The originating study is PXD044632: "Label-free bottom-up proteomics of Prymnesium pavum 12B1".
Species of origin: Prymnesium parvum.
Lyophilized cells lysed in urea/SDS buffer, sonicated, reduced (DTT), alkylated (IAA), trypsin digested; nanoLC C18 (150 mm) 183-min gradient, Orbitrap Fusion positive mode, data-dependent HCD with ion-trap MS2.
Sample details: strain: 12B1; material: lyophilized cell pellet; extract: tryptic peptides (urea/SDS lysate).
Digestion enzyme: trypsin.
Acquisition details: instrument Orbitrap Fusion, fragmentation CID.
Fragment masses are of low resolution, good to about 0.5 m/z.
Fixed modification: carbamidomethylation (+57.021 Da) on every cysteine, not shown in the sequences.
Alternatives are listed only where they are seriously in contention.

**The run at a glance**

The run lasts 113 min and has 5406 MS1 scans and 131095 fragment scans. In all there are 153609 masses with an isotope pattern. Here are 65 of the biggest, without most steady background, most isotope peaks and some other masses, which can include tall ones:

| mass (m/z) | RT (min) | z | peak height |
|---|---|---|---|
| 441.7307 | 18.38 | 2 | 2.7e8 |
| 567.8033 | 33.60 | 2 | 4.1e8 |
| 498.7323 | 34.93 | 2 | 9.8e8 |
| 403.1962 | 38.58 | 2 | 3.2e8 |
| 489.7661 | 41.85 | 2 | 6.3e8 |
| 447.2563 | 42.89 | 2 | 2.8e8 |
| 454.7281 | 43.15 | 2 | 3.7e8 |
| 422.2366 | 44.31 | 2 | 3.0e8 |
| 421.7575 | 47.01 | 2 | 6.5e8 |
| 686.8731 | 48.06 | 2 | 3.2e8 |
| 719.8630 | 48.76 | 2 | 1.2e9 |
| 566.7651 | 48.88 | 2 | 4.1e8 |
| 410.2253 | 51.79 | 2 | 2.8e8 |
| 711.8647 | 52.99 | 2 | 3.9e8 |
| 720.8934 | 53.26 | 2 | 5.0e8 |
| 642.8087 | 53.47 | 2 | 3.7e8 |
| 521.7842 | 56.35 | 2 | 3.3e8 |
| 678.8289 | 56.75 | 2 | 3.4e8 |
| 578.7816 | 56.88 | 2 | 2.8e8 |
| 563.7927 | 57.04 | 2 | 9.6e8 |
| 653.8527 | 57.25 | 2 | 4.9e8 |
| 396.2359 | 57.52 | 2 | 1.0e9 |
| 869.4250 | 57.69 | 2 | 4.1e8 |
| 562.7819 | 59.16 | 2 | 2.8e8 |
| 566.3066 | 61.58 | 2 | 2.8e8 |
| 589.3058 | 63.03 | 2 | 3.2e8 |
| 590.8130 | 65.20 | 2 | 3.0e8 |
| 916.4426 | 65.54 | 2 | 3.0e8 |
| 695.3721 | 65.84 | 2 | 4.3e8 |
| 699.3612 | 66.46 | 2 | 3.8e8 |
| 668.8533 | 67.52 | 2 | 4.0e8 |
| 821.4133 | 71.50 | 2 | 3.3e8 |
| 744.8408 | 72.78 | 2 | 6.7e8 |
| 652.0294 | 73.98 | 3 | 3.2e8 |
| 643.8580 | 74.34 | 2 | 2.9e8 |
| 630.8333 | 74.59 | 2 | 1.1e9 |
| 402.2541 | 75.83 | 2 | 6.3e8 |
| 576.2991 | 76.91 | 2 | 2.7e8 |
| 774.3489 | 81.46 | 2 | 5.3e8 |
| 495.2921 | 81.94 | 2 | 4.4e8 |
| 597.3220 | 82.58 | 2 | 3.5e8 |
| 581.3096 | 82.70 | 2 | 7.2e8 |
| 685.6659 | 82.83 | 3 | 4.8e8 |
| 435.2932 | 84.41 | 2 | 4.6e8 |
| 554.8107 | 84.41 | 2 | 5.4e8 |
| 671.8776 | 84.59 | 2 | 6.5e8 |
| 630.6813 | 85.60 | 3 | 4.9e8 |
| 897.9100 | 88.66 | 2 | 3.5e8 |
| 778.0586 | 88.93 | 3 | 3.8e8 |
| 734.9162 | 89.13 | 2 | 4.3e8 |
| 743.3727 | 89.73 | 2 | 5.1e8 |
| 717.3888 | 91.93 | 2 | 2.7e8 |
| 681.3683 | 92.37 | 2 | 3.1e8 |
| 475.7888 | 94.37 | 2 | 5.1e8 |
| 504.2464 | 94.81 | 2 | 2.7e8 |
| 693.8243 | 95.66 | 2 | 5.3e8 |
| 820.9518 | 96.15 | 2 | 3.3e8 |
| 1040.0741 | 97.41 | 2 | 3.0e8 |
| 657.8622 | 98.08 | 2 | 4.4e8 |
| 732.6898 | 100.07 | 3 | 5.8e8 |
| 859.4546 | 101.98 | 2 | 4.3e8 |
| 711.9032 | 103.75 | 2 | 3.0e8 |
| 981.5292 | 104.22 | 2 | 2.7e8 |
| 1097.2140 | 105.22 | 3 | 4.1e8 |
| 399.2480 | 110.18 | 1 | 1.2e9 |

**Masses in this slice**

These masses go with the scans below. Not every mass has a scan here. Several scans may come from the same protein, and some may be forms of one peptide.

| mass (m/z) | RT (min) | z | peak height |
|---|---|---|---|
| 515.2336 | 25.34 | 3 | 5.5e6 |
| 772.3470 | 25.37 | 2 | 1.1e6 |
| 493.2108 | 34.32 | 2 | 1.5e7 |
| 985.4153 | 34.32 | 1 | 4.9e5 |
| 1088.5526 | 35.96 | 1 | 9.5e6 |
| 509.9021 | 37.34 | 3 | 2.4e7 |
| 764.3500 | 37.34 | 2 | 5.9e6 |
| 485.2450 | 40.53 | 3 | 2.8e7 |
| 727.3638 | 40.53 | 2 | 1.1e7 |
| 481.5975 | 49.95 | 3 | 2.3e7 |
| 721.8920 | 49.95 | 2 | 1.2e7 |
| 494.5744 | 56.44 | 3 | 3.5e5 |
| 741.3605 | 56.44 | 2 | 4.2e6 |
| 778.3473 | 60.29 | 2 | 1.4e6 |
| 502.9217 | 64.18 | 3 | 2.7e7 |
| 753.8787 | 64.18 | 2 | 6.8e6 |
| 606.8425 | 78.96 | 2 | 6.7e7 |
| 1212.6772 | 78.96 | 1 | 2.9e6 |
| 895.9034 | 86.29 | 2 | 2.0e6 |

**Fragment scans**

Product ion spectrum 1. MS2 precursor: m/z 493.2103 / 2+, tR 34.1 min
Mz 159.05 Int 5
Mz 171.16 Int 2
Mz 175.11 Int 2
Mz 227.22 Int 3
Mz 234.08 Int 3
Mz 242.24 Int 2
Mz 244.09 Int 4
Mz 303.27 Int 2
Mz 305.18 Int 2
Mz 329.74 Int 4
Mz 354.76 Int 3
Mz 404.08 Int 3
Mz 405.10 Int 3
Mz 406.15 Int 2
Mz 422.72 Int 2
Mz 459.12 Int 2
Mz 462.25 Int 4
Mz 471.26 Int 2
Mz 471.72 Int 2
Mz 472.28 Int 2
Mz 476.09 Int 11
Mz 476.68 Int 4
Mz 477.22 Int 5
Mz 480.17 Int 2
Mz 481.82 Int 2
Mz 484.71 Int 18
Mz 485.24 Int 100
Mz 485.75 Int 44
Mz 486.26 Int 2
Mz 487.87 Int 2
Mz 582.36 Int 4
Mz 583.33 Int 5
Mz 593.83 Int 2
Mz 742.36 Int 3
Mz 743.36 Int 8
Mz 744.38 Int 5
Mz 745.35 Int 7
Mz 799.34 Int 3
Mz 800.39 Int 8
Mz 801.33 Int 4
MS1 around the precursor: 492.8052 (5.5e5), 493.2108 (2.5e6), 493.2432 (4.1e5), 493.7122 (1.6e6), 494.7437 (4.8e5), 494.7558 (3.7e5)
ID: WGCYNASK 90%
Protein: PseI/NeuA/B-like domain-containing protein (AB1Y20_020291, A0AB34JWN8)
Matched peaks:
234.08	y2
244.09	b2
305.18	y3
404.08	b3
582.36	y5
742.36	y6
799.34	y7

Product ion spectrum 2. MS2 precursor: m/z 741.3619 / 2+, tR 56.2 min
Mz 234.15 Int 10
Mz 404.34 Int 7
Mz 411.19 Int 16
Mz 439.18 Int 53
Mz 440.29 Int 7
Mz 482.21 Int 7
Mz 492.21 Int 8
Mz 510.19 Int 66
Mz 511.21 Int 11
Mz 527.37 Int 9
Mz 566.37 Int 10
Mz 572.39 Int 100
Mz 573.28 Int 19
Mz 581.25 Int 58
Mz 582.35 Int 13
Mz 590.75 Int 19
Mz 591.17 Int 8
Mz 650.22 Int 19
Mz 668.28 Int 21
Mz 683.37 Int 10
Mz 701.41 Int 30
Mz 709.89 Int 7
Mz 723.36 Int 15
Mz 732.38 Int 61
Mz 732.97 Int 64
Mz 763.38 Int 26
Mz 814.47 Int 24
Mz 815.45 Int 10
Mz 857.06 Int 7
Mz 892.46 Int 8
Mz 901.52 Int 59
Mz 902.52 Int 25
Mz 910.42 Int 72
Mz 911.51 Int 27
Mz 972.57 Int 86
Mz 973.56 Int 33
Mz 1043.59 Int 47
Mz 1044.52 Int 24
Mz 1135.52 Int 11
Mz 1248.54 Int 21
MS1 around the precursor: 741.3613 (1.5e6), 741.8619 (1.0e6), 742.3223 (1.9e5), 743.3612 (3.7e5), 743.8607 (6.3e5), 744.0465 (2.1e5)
ID: [Formyl]-GTDHAASLEPAGLSK 85%
Protein: PseI/NeuA/B-like domain-containing protein (AB1Y20_020291, A0AB34JWN8)
Matched peaks:
234.15	y2
404.34	y4
411.19	a4
439.18	b4
440.29	b4 M+1
482.21	a5
492.21	b5-18
510.19	b5
511.21	b5 M+1
572.39	y6
573.28	y6 M+1
581.25	b6
582.35	b6 M+1
590.75	y12^2+
650.22	b7-18
668.28	b7
683.37	y7-18
701.41	y7
732.38	p-18^2+
763.38	b8-18
814.47	y8
815.45	y8 M+1
892.46	b9-18
901.52	y9
902.52	y9 M+1
910.42	b9
911.51	b9 M+1
972.57	y10
973.56	y10 M+1
1043.59	y11
1044.52	y11 M+1
1135.52	b12
1248.54	b13

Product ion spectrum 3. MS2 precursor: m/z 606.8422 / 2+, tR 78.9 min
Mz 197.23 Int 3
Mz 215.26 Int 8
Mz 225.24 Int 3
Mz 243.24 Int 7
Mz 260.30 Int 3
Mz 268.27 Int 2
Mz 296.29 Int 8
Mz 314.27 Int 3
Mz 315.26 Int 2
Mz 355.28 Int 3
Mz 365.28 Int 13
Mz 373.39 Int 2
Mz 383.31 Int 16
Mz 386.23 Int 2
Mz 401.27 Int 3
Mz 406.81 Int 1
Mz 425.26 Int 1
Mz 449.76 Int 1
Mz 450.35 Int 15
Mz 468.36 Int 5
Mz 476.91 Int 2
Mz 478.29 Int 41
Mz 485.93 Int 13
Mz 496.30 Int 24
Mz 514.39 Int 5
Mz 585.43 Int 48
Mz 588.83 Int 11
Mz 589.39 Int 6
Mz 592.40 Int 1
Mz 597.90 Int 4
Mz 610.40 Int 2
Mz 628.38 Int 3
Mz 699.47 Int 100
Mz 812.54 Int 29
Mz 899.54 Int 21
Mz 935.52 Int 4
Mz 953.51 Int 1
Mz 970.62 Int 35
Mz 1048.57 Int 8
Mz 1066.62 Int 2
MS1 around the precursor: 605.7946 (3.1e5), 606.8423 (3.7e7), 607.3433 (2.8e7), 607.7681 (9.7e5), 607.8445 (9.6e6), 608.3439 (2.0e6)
ID: EIASINPDLIK 99%
Protein: PseI/NeuA/B-like domain-containing protein (AB1Y20_020291, A0AB34JWN8)
Matched peaks:
215.26	a2
225.24	b2-18
260.30	y2
296.29	b3-18
314.27	b3
355.28	y3-18
373.39	y3
383.31	b4-18
401.27	b4
450.35	y8^2+
485.93	y9^2+
496.30	b5-18
514.39	b5
585.43	y5
597.90	p-18^2+
610.40	b6-18
628.38	b6
699.47	y6
812.54	y7
899.54	y8
935.52	b9-18
970.62	y9
1048.57	b10-18
1066.62	b10

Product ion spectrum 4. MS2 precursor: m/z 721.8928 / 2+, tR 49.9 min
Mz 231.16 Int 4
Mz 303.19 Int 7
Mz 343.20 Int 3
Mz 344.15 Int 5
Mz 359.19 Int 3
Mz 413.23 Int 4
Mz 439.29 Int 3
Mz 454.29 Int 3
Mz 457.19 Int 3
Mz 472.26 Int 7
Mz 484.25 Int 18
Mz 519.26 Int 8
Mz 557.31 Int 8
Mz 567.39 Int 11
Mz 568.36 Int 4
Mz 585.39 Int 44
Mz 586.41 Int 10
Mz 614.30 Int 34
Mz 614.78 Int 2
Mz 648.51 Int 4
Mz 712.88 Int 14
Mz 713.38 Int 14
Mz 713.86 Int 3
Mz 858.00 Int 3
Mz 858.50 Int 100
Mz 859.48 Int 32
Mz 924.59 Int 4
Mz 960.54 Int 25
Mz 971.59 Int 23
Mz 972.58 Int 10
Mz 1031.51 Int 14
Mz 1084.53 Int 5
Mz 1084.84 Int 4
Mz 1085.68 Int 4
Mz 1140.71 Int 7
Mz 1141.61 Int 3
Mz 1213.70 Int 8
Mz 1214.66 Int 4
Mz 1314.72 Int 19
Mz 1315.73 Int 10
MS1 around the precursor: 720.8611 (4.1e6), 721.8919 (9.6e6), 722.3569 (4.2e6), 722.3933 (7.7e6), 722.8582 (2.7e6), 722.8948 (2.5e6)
ID: KTEILPIESEQR 99%
Protein: PseI/NeuA/B-like domain-containing protein (AB1Y20_020291, A0AB34JWN8)
Matched peaks:
303.19	y2
359.19	b3
454.29	b4-18
472.26	b4
519.26	y4
557.31	a5
567.39	b5-18
585.39	b5
586.41	b5 M+1
648.51	y5
712.88	p-18^2+
858.50	y7
859.48	y7 M+1
924.59	b8
971.59	y8
972.58	y8 M+1
1084.53	y9
1140.71	b10
1141.61	b10 M+1
1213.70	y10
1214.66	y10 M+1
1314.72	y11
1315.73	y11 M+1

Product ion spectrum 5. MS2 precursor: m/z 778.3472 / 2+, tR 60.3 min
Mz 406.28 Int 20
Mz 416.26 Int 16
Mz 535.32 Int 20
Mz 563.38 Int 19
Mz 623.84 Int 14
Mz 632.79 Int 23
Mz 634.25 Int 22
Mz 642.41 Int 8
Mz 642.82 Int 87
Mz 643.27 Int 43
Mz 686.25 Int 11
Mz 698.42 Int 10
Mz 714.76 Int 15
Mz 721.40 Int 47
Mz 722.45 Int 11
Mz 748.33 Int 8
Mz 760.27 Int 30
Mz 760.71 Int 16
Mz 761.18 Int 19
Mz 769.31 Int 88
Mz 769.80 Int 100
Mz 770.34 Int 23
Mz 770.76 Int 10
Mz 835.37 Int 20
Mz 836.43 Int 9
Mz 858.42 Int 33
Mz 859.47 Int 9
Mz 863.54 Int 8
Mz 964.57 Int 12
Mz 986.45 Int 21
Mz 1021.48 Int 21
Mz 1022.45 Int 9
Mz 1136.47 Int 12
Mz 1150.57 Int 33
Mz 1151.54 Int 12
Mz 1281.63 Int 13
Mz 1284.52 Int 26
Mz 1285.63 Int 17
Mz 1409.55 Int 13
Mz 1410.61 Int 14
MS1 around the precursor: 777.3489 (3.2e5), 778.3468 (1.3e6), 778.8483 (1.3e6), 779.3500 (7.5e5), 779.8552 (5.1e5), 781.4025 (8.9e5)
ID: [Formyl]-VGSPSNQHWEMQK 90%
Protein: PseI/NeuA/B-like domain-containing protein (AB1Y20_020291, A0AB34JWN8)
Matched peaks:
406.28	y3
535.32	y4
642.82	y10^2+
686.25	y11^2+
698.42	b7
714.76	y12^2+
721.40	y5
722.45	y5 M+1
769.80	p-18^2+
835.37	b8
836.43	b8 M+1
858.42	y6
859.47	y6 M+1
986.45	y7
1021.48	b9
1022.45	b9 M+1
1150.57	b10
1151.54	b10 M+1
1281.63	b11
1284.52	y10
1285.63	y10 M+1
1409.55	b12
1410.61	y12-18

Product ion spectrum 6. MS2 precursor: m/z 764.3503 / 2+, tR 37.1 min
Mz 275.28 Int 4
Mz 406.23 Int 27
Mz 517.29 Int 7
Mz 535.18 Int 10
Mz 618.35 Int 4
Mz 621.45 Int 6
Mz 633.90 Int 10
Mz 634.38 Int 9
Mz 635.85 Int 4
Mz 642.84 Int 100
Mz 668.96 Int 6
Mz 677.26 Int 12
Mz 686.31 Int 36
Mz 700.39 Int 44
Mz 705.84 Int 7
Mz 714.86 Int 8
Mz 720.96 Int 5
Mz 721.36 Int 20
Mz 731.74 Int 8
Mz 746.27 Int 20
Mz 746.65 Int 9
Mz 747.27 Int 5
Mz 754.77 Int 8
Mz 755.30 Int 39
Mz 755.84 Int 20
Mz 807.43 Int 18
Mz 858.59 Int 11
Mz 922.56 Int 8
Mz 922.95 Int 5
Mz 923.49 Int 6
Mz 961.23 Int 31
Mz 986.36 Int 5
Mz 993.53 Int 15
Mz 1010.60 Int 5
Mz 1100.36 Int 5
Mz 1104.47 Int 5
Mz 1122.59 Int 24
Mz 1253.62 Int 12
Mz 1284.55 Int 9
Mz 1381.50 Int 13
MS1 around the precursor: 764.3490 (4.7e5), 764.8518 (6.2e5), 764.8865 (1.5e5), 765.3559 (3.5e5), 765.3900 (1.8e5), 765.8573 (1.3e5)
Against scan 5, the neutral mass is about 27.99 Da lighter. The peaks in common include that scan's y4, y5, y6, y7, y10, y10^2+, y11^2+ and y12^2+. Shifted by that mass: scan 5's b8 to 807.43, b9 to 993.53, b10 to 1122.59, b11 to 1253.62, b12 to 1381.50.
ID: VGSPSNQHWEMQK 99%
Protein: PseI/NeuA/B-like domain-containing protein (AB1Y20_020291, A0AB34JWN8)
Matched peaks:
275.28	y2
406.23	y3
517.29	y4-18
535.18	y4
618.35	b11-18^2+
633.90	y10-18^2+
642.84	y10^2+
686.31	y11^2+
705.84	y12-18^2+
714.86	y12^2+
721.36	y5
755.30	p-18^2+
807.43	b8
858.59	y6
986.36	y7
993.53	b9
1104.47	b10-18
1122.59	b10
1253.62	b11
1284.55	y10
1381.50	b12

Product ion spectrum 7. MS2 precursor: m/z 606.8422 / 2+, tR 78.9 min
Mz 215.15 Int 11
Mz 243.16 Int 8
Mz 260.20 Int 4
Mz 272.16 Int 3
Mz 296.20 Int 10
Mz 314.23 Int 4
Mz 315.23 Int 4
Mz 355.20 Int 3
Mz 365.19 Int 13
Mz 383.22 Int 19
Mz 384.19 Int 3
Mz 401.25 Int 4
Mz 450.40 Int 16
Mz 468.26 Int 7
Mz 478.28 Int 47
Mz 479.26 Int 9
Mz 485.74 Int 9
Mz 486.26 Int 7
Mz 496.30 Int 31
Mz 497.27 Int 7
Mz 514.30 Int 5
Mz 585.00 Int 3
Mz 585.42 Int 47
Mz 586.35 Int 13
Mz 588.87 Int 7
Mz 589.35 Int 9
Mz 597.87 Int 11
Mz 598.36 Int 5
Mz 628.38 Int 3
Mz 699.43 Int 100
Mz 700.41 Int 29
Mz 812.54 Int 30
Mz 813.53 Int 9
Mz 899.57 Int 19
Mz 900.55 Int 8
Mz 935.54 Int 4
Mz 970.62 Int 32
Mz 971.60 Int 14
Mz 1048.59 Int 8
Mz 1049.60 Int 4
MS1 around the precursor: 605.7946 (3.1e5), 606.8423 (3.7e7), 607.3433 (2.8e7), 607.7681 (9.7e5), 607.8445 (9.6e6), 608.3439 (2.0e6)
The same precursor as scan 3 and at about the same time. The peaks in common include that scan's y2, y5, y6, y7, y8, y8^2+, y9 and y9^2+.
ID: EIASINPDLIK 99%
Protein: PseI/NeuA/B-like domain-containing protein (AB1Y20_020291, A0AB34JWN8)
Matched peaks:
215.15	a2
243.16	b2
260.20	y2
296.20	b3-18
314.23	b3
383.22	b4-18
401.25	b4
450.40	y8^2+
485.74	y9^2+
496.30	b5-18
497.27	b5-18 M+1
514.30	b5
585.42	y5
586.35	y5 M+1
597.87	p-18^2+
628.38	b6
699.43	y6
700.41	y6 M+1
812.54	y7
813.53	y7 M+1
899.57	y8
900.55	y8 M+1
935.54	b9-18
970.62	y9
971.60	y9 M+1
1048.59	b10-18

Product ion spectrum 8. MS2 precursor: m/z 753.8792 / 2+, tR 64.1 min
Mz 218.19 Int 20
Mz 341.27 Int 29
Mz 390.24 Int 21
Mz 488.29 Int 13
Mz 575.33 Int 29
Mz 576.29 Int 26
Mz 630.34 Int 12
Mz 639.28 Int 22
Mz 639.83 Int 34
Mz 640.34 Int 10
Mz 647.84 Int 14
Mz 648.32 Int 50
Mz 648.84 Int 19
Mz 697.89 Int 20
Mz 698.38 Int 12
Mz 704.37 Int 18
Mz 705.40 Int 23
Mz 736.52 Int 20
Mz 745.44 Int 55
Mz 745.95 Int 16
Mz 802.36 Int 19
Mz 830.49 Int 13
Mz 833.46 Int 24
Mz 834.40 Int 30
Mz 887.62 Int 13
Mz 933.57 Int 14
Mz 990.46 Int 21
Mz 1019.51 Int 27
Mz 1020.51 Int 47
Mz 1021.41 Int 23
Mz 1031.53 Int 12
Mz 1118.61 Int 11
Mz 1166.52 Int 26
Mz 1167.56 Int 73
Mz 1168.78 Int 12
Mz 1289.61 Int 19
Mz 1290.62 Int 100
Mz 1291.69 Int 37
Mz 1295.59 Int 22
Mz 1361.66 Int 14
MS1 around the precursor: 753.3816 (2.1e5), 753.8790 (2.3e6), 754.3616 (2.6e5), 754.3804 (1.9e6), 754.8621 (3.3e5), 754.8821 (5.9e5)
ID: IVQFWEEGKGDAK 99%
Protein: PseI/NeuA/B-like domain-containing protein (AB1Y20_020291, A0AB34JWN8)
Matched peaks:
218.19	y2
341.27	b3
390.24	y4
488.29	b4
575.33	y6
647.84	y11^2+
704.37	y7
833.46	y8
1019.51	y9
1166.52	y10
1289.61	b11

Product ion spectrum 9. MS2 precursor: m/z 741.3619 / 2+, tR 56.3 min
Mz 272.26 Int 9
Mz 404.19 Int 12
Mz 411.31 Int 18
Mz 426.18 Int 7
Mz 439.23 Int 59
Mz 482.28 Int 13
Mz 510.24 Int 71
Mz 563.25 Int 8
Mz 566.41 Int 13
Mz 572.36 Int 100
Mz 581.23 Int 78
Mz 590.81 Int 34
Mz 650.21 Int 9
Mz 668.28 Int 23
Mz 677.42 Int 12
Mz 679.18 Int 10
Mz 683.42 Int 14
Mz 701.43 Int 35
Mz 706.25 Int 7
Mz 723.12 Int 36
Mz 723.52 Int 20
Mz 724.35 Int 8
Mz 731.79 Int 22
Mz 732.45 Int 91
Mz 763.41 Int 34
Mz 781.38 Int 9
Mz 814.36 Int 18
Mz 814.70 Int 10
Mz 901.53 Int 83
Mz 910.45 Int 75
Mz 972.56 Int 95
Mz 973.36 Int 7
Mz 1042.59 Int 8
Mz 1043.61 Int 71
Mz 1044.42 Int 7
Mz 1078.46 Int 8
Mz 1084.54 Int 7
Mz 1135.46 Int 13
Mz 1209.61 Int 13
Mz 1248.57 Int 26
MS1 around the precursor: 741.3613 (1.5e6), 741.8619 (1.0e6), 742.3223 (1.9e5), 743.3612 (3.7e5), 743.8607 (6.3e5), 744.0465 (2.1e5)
The same precursor as scan 2 and at about the same time. Shared peaks include that scan's y4, y6, y7, y8, y9, y10, y11 and y12^2+.
ID: [Formyl]-GTDHAASLEPAGLSK 85%
Protein: PseI/NeuA/B-like domain-containing protein (AB1Y20_020291, A0AB34JWN8)
Matched peaks:
404.19	y4
411.31	a4
439.23	b4
482.28	a5
510.24	b5
563.25	b6-18
572.36	y6
581.23	b6
590.81	y12^2+
650.21	b7-18
668.28	b7
683.42	y7-18
701.43	y7
732.45	p-18^2+
763.41	b8-18
781.38	b8
814.36	y8
901.53	y9
910.45	b9
972.56	y10
973.36	y10 M+1
1043.61	y11
1044.42	y11 M+1
1078.46	b11
1135.46	b12
1248.57	b13

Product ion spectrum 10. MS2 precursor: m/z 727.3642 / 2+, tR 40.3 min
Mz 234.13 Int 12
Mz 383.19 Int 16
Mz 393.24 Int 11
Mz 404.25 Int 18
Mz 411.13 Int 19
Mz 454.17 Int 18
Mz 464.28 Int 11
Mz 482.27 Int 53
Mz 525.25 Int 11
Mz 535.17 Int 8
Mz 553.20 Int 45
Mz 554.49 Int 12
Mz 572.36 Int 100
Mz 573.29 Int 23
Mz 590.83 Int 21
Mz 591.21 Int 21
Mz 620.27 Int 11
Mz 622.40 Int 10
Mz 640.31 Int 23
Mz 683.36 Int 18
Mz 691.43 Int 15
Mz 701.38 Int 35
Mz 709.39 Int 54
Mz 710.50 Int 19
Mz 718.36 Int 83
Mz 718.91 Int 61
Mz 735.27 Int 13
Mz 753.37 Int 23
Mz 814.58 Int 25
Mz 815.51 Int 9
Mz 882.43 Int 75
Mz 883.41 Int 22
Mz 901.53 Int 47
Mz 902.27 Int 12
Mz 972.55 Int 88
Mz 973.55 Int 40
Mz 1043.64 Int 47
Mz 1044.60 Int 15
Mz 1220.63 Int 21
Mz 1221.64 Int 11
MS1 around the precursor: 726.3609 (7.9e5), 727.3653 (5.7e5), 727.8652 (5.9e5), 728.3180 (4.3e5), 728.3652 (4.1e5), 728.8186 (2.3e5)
Relative to scan 2, this peptide measures about 28.00 Da lighter. Shared peaks include scan 2's y4, y6, y7, y8, y9, y10, y11 and y12^2+. Moved by the same mass: scan 2's b4 to 411.13, b5 to 482.27, b6 to 553.20, b7 to 640.31, b9 to 882.43.
ID: GTDHAASLEPAGLSK 99%
Protein: PseI/NeuA/B-like domain-containing protein (AB1Y20_020291, A0AB34JWN8)
Matched peaks:
234.13	y2
383.19	a4
393.24	b4-18
404.25	y4
411.13	b4
454.17	a5
464.28	b5-18
482.27	b5
525.25	a6
535.17	b6-18
553.20	b6
554.49	b12^2+ or y6-18
572.36	y6
573.29	y6 M+1
590.83	y12^2+
640.31	b7
683.36	y7-18
701.38	y7
718.36	p-18^2+
735.27	b8-18
753.37	b8
814.58	y8
815.51	y8 M+1
882.43	b9
883.41	b9 M+1
901.53	y9
972.55	y10
973.55	y10 M+1
1043.64	y11
1044.60	y11 M+1
1220.63	b13
1221.64	b13 M+1

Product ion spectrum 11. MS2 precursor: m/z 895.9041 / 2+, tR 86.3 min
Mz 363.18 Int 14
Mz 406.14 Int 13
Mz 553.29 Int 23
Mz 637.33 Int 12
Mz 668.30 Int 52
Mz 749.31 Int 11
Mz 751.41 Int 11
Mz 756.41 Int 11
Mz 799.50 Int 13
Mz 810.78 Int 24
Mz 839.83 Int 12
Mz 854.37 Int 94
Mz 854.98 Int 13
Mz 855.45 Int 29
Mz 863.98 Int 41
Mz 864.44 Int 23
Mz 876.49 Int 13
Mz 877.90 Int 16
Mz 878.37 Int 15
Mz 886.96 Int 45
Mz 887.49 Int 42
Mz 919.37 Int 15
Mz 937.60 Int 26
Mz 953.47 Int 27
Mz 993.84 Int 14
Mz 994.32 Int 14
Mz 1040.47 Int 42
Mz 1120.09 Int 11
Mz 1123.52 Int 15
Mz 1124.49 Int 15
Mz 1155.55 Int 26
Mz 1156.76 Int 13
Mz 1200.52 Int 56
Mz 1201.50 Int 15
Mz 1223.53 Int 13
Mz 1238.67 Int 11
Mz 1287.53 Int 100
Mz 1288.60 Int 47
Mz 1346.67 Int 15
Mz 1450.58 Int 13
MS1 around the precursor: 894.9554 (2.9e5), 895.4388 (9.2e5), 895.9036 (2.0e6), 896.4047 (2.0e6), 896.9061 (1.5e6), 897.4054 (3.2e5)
ID: IGLGYSCSVWDM[Oxidation]TSAK 99%
Protein: PseI/NeuA/B-like domain-containing protein (AB1Y20_020291, A0AB34JWN8)
Matched peaks:
406.14	y4
553.29	y5
668.30	y6
751.41	b7
810.78	y14^2+
839.83	y15^2+
854.37	y7
886.96	p-18^2+
919.37	b9-18
937.60	b9
953.47	y8
1040.47	y9
1123.52	b10
1200.52	y10
1201.50	y10 M+1
1238.67	b11
1287.53	y11
1288.60	y11 M+1
1450.58	y12

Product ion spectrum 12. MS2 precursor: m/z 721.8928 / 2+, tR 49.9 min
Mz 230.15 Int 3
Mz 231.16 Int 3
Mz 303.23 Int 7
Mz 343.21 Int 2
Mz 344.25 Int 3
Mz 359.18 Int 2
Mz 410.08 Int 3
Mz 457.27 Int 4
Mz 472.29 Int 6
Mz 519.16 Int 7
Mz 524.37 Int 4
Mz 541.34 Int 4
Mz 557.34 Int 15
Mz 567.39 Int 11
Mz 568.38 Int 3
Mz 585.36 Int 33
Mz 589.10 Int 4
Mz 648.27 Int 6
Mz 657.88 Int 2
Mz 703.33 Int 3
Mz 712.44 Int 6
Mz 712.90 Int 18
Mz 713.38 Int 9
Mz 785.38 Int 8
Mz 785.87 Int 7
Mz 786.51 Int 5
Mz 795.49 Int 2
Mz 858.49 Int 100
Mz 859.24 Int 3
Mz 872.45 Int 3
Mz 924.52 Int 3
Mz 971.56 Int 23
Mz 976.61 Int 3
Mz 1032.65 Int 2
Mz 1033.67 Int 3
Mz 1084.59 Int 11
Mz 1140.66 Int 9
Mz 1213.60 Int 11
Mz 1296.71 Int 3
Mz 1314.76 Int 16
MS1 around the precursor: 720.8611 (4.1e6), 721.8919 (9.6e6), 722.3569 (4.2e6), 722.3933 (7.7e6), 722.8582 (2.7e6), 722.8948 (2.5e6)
Same precursor as scan 4 and at about the same time. Shared peaks include scan 4's y2, y4, y5, y7, y8, y9, y10 and y11.
ID: KTEILPIESEQR 99%
Protein: PseI/NeuA/B-like domain-containing protein (AB1Y20_020291, A0AB34JWN8)
Matched peaks:
230.15	b2
303.23	y2
359.18	b3
472.29	b4
519.16	y4
557.34	a5
567.39	b5-18
585.36	b5
648.27	y5
657.88	y11^2+
712.90	p-18^2+
795.49	b7
858.49	y7
924.52	b8
971.56	y8
1084.59	y9
1140.66	b10
1213.60	y10
1296.71	y11-18
1314.76	y11

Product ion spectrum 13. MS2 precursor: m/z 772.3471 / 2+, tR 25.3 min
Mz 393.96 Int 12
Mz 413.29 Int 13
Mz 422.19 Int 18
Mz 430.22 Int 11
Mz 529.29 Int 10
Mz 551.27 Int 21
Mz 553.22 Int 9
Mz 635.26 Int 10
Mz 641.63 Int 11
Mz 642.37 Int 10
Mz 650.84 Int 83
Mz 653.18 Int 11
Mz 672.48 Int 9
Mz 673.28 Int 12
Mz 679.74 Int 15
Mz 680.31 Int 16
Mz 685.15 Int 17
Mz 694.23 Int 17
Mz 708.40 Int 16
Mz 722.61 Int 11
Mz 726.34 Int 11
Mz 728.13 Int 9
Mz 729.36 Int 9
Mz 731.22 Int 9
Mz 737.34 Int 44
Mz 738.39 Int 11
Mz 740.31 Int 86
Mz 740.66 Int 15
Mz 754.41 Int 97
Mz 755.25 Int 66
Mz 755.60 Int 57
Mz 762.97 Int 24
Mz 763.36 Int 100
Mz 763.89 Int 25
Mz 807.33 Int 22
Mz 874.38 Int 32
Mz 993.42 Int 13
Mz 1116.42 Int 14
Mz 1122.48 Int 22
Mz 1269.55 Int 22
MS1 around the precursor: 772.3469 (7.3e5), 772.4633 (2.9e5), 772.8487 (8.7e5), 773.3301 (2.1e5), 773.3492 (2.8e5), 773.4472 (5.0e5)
Relative to scan 6, this peptide measures about 15.99 Da heavier. Shared peaks include that scan's b8, b9 and b10. Shifted by that mass: scan 6's b11 to 1269.55, y3 to 422.19, y4 to 551.27, y5 to 737.34, y6 to 874.38.
ID: VGSPSNQHWEM[Oxidation]QK 99%
Protein: PseI/NeuA/B-like domain-containing protein (AB1Y20_020291, A0AB34JWN8)
Matched peaks:
422.19	y3
551.27	y4
635.26	b11^2+
650.84	y10^2+
694.23	y11^2+
737.34	y5
738.39	y5 M+1
763.36	p-18^2+
807.33	b8
874.38	y6
993.42	b9
1116.42	y8
1122.48	b10
1269.55	b11

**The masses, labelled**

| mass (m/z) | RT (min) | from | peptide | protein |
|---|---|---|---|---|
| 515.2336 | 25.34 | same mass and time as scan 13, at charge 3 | VGSPSNQHWEM[Oxidation]QK | PseI/NeuA/B-like domain-containing protein (A0AB34JWN8) |
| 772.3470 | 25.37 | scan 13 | VGSPSNQHWEM[Oxidation]QK | PseI/NeuA/B-like domain-containing protein (A0AB34JWN8) |
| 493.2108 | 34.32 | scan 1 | WGCYNASK | PseI/NeuA/B-like domain-containing protein (A0AB34JWN8) |
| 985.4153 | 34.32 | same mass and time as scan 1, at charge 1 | WGCYNASK | PseI/NeuA/B-like domain-containing protein (A0AB34JWN8) |
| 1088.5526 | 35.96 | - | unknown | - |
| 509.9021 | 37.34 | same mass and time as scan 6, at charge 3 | VGSPSNQHWEMQK | PseI/NeuA/B-like domain-containing protein (A0AB34JWN8) |
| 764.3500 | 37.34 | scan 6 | VGSPSNQHWEMQK | PseI/NeuA/B-like domain-containing protein (A0AB34JWN8) |
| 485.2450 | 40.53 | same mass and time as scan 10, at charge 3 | GTDHAASLEPAGLSK | PseI/NeuA/B-like domain-containing protein (A0AB34JWN8) |
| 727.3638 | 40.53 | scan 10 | GTDHAASLEPAGLSK | PseI/NeuA/B-like domain-containing protein (A0AB34JWN8) |
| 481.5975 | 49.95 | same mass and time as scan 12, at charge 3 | KTEILPIESEQR | PseI/NeuA/B-like domain-containing protein (A0AB34JWN8) |
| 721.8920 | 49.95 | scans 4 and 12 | KTEILPIESEQR | PseI/NeuA/B-like domain-containing protein (A0AB34JWN8) |
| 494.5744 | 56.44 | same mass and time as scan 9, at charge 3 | [Formyl]-GTDHAASLEPAGLSK | PseI/NeuA/B-like domain-containing protein (A0AB34JWN8) |
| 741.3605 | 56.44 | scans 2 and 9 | [Formyl]-GTDHAASLEPAGLSK | PseI/NeuA/B-like domain-containing protein (A0AB34JWN8) |
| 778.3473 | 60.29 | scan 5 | [Formyl]-VGSPSNQHWEMQK | PseI/NeuA/B-like domain-containing protein (A0AB34JWN8) |
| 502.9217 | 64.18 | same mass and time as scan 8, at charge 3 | IVQFWEEGKGDAK | PseI/NeuA/B-like domain-containing protein (A0AB34JWN8) |
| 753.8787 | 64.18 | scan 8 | IVQFWEEGKGDAK | PseI/NeuA/B-like domain-containing protein (A0AB34JWN8) |
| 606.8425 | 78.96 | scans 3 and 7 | EIASINPDLIK | PseI/NeuA/B-like domain-containing protein (A0AB34JWN8) |
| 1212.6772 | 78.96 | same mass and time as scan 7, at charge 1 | EIASINPDLIK | PseI/NeuA/B-like domain-containing protein (A0AB34JWN8) |
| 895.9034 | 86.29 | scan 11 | IGLGYSCSVWDM[Oxidation]TSAK | PseI/NeuA/B-like domain-containing protein (A0AB34JWN8) |

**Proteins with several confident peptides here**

- Scans 1, 2, 3, 4, 5, 6, 7, 8, 9, 10, 11, 12 and 13: 7 peptides of PseI/NeuA/B-like domain-containing protein (AB1Y20_020291, A0AB34JWN8). These scans cover residues 107-146, 171-183, 256-270, 286-297 and 302-309 of its 312 residues.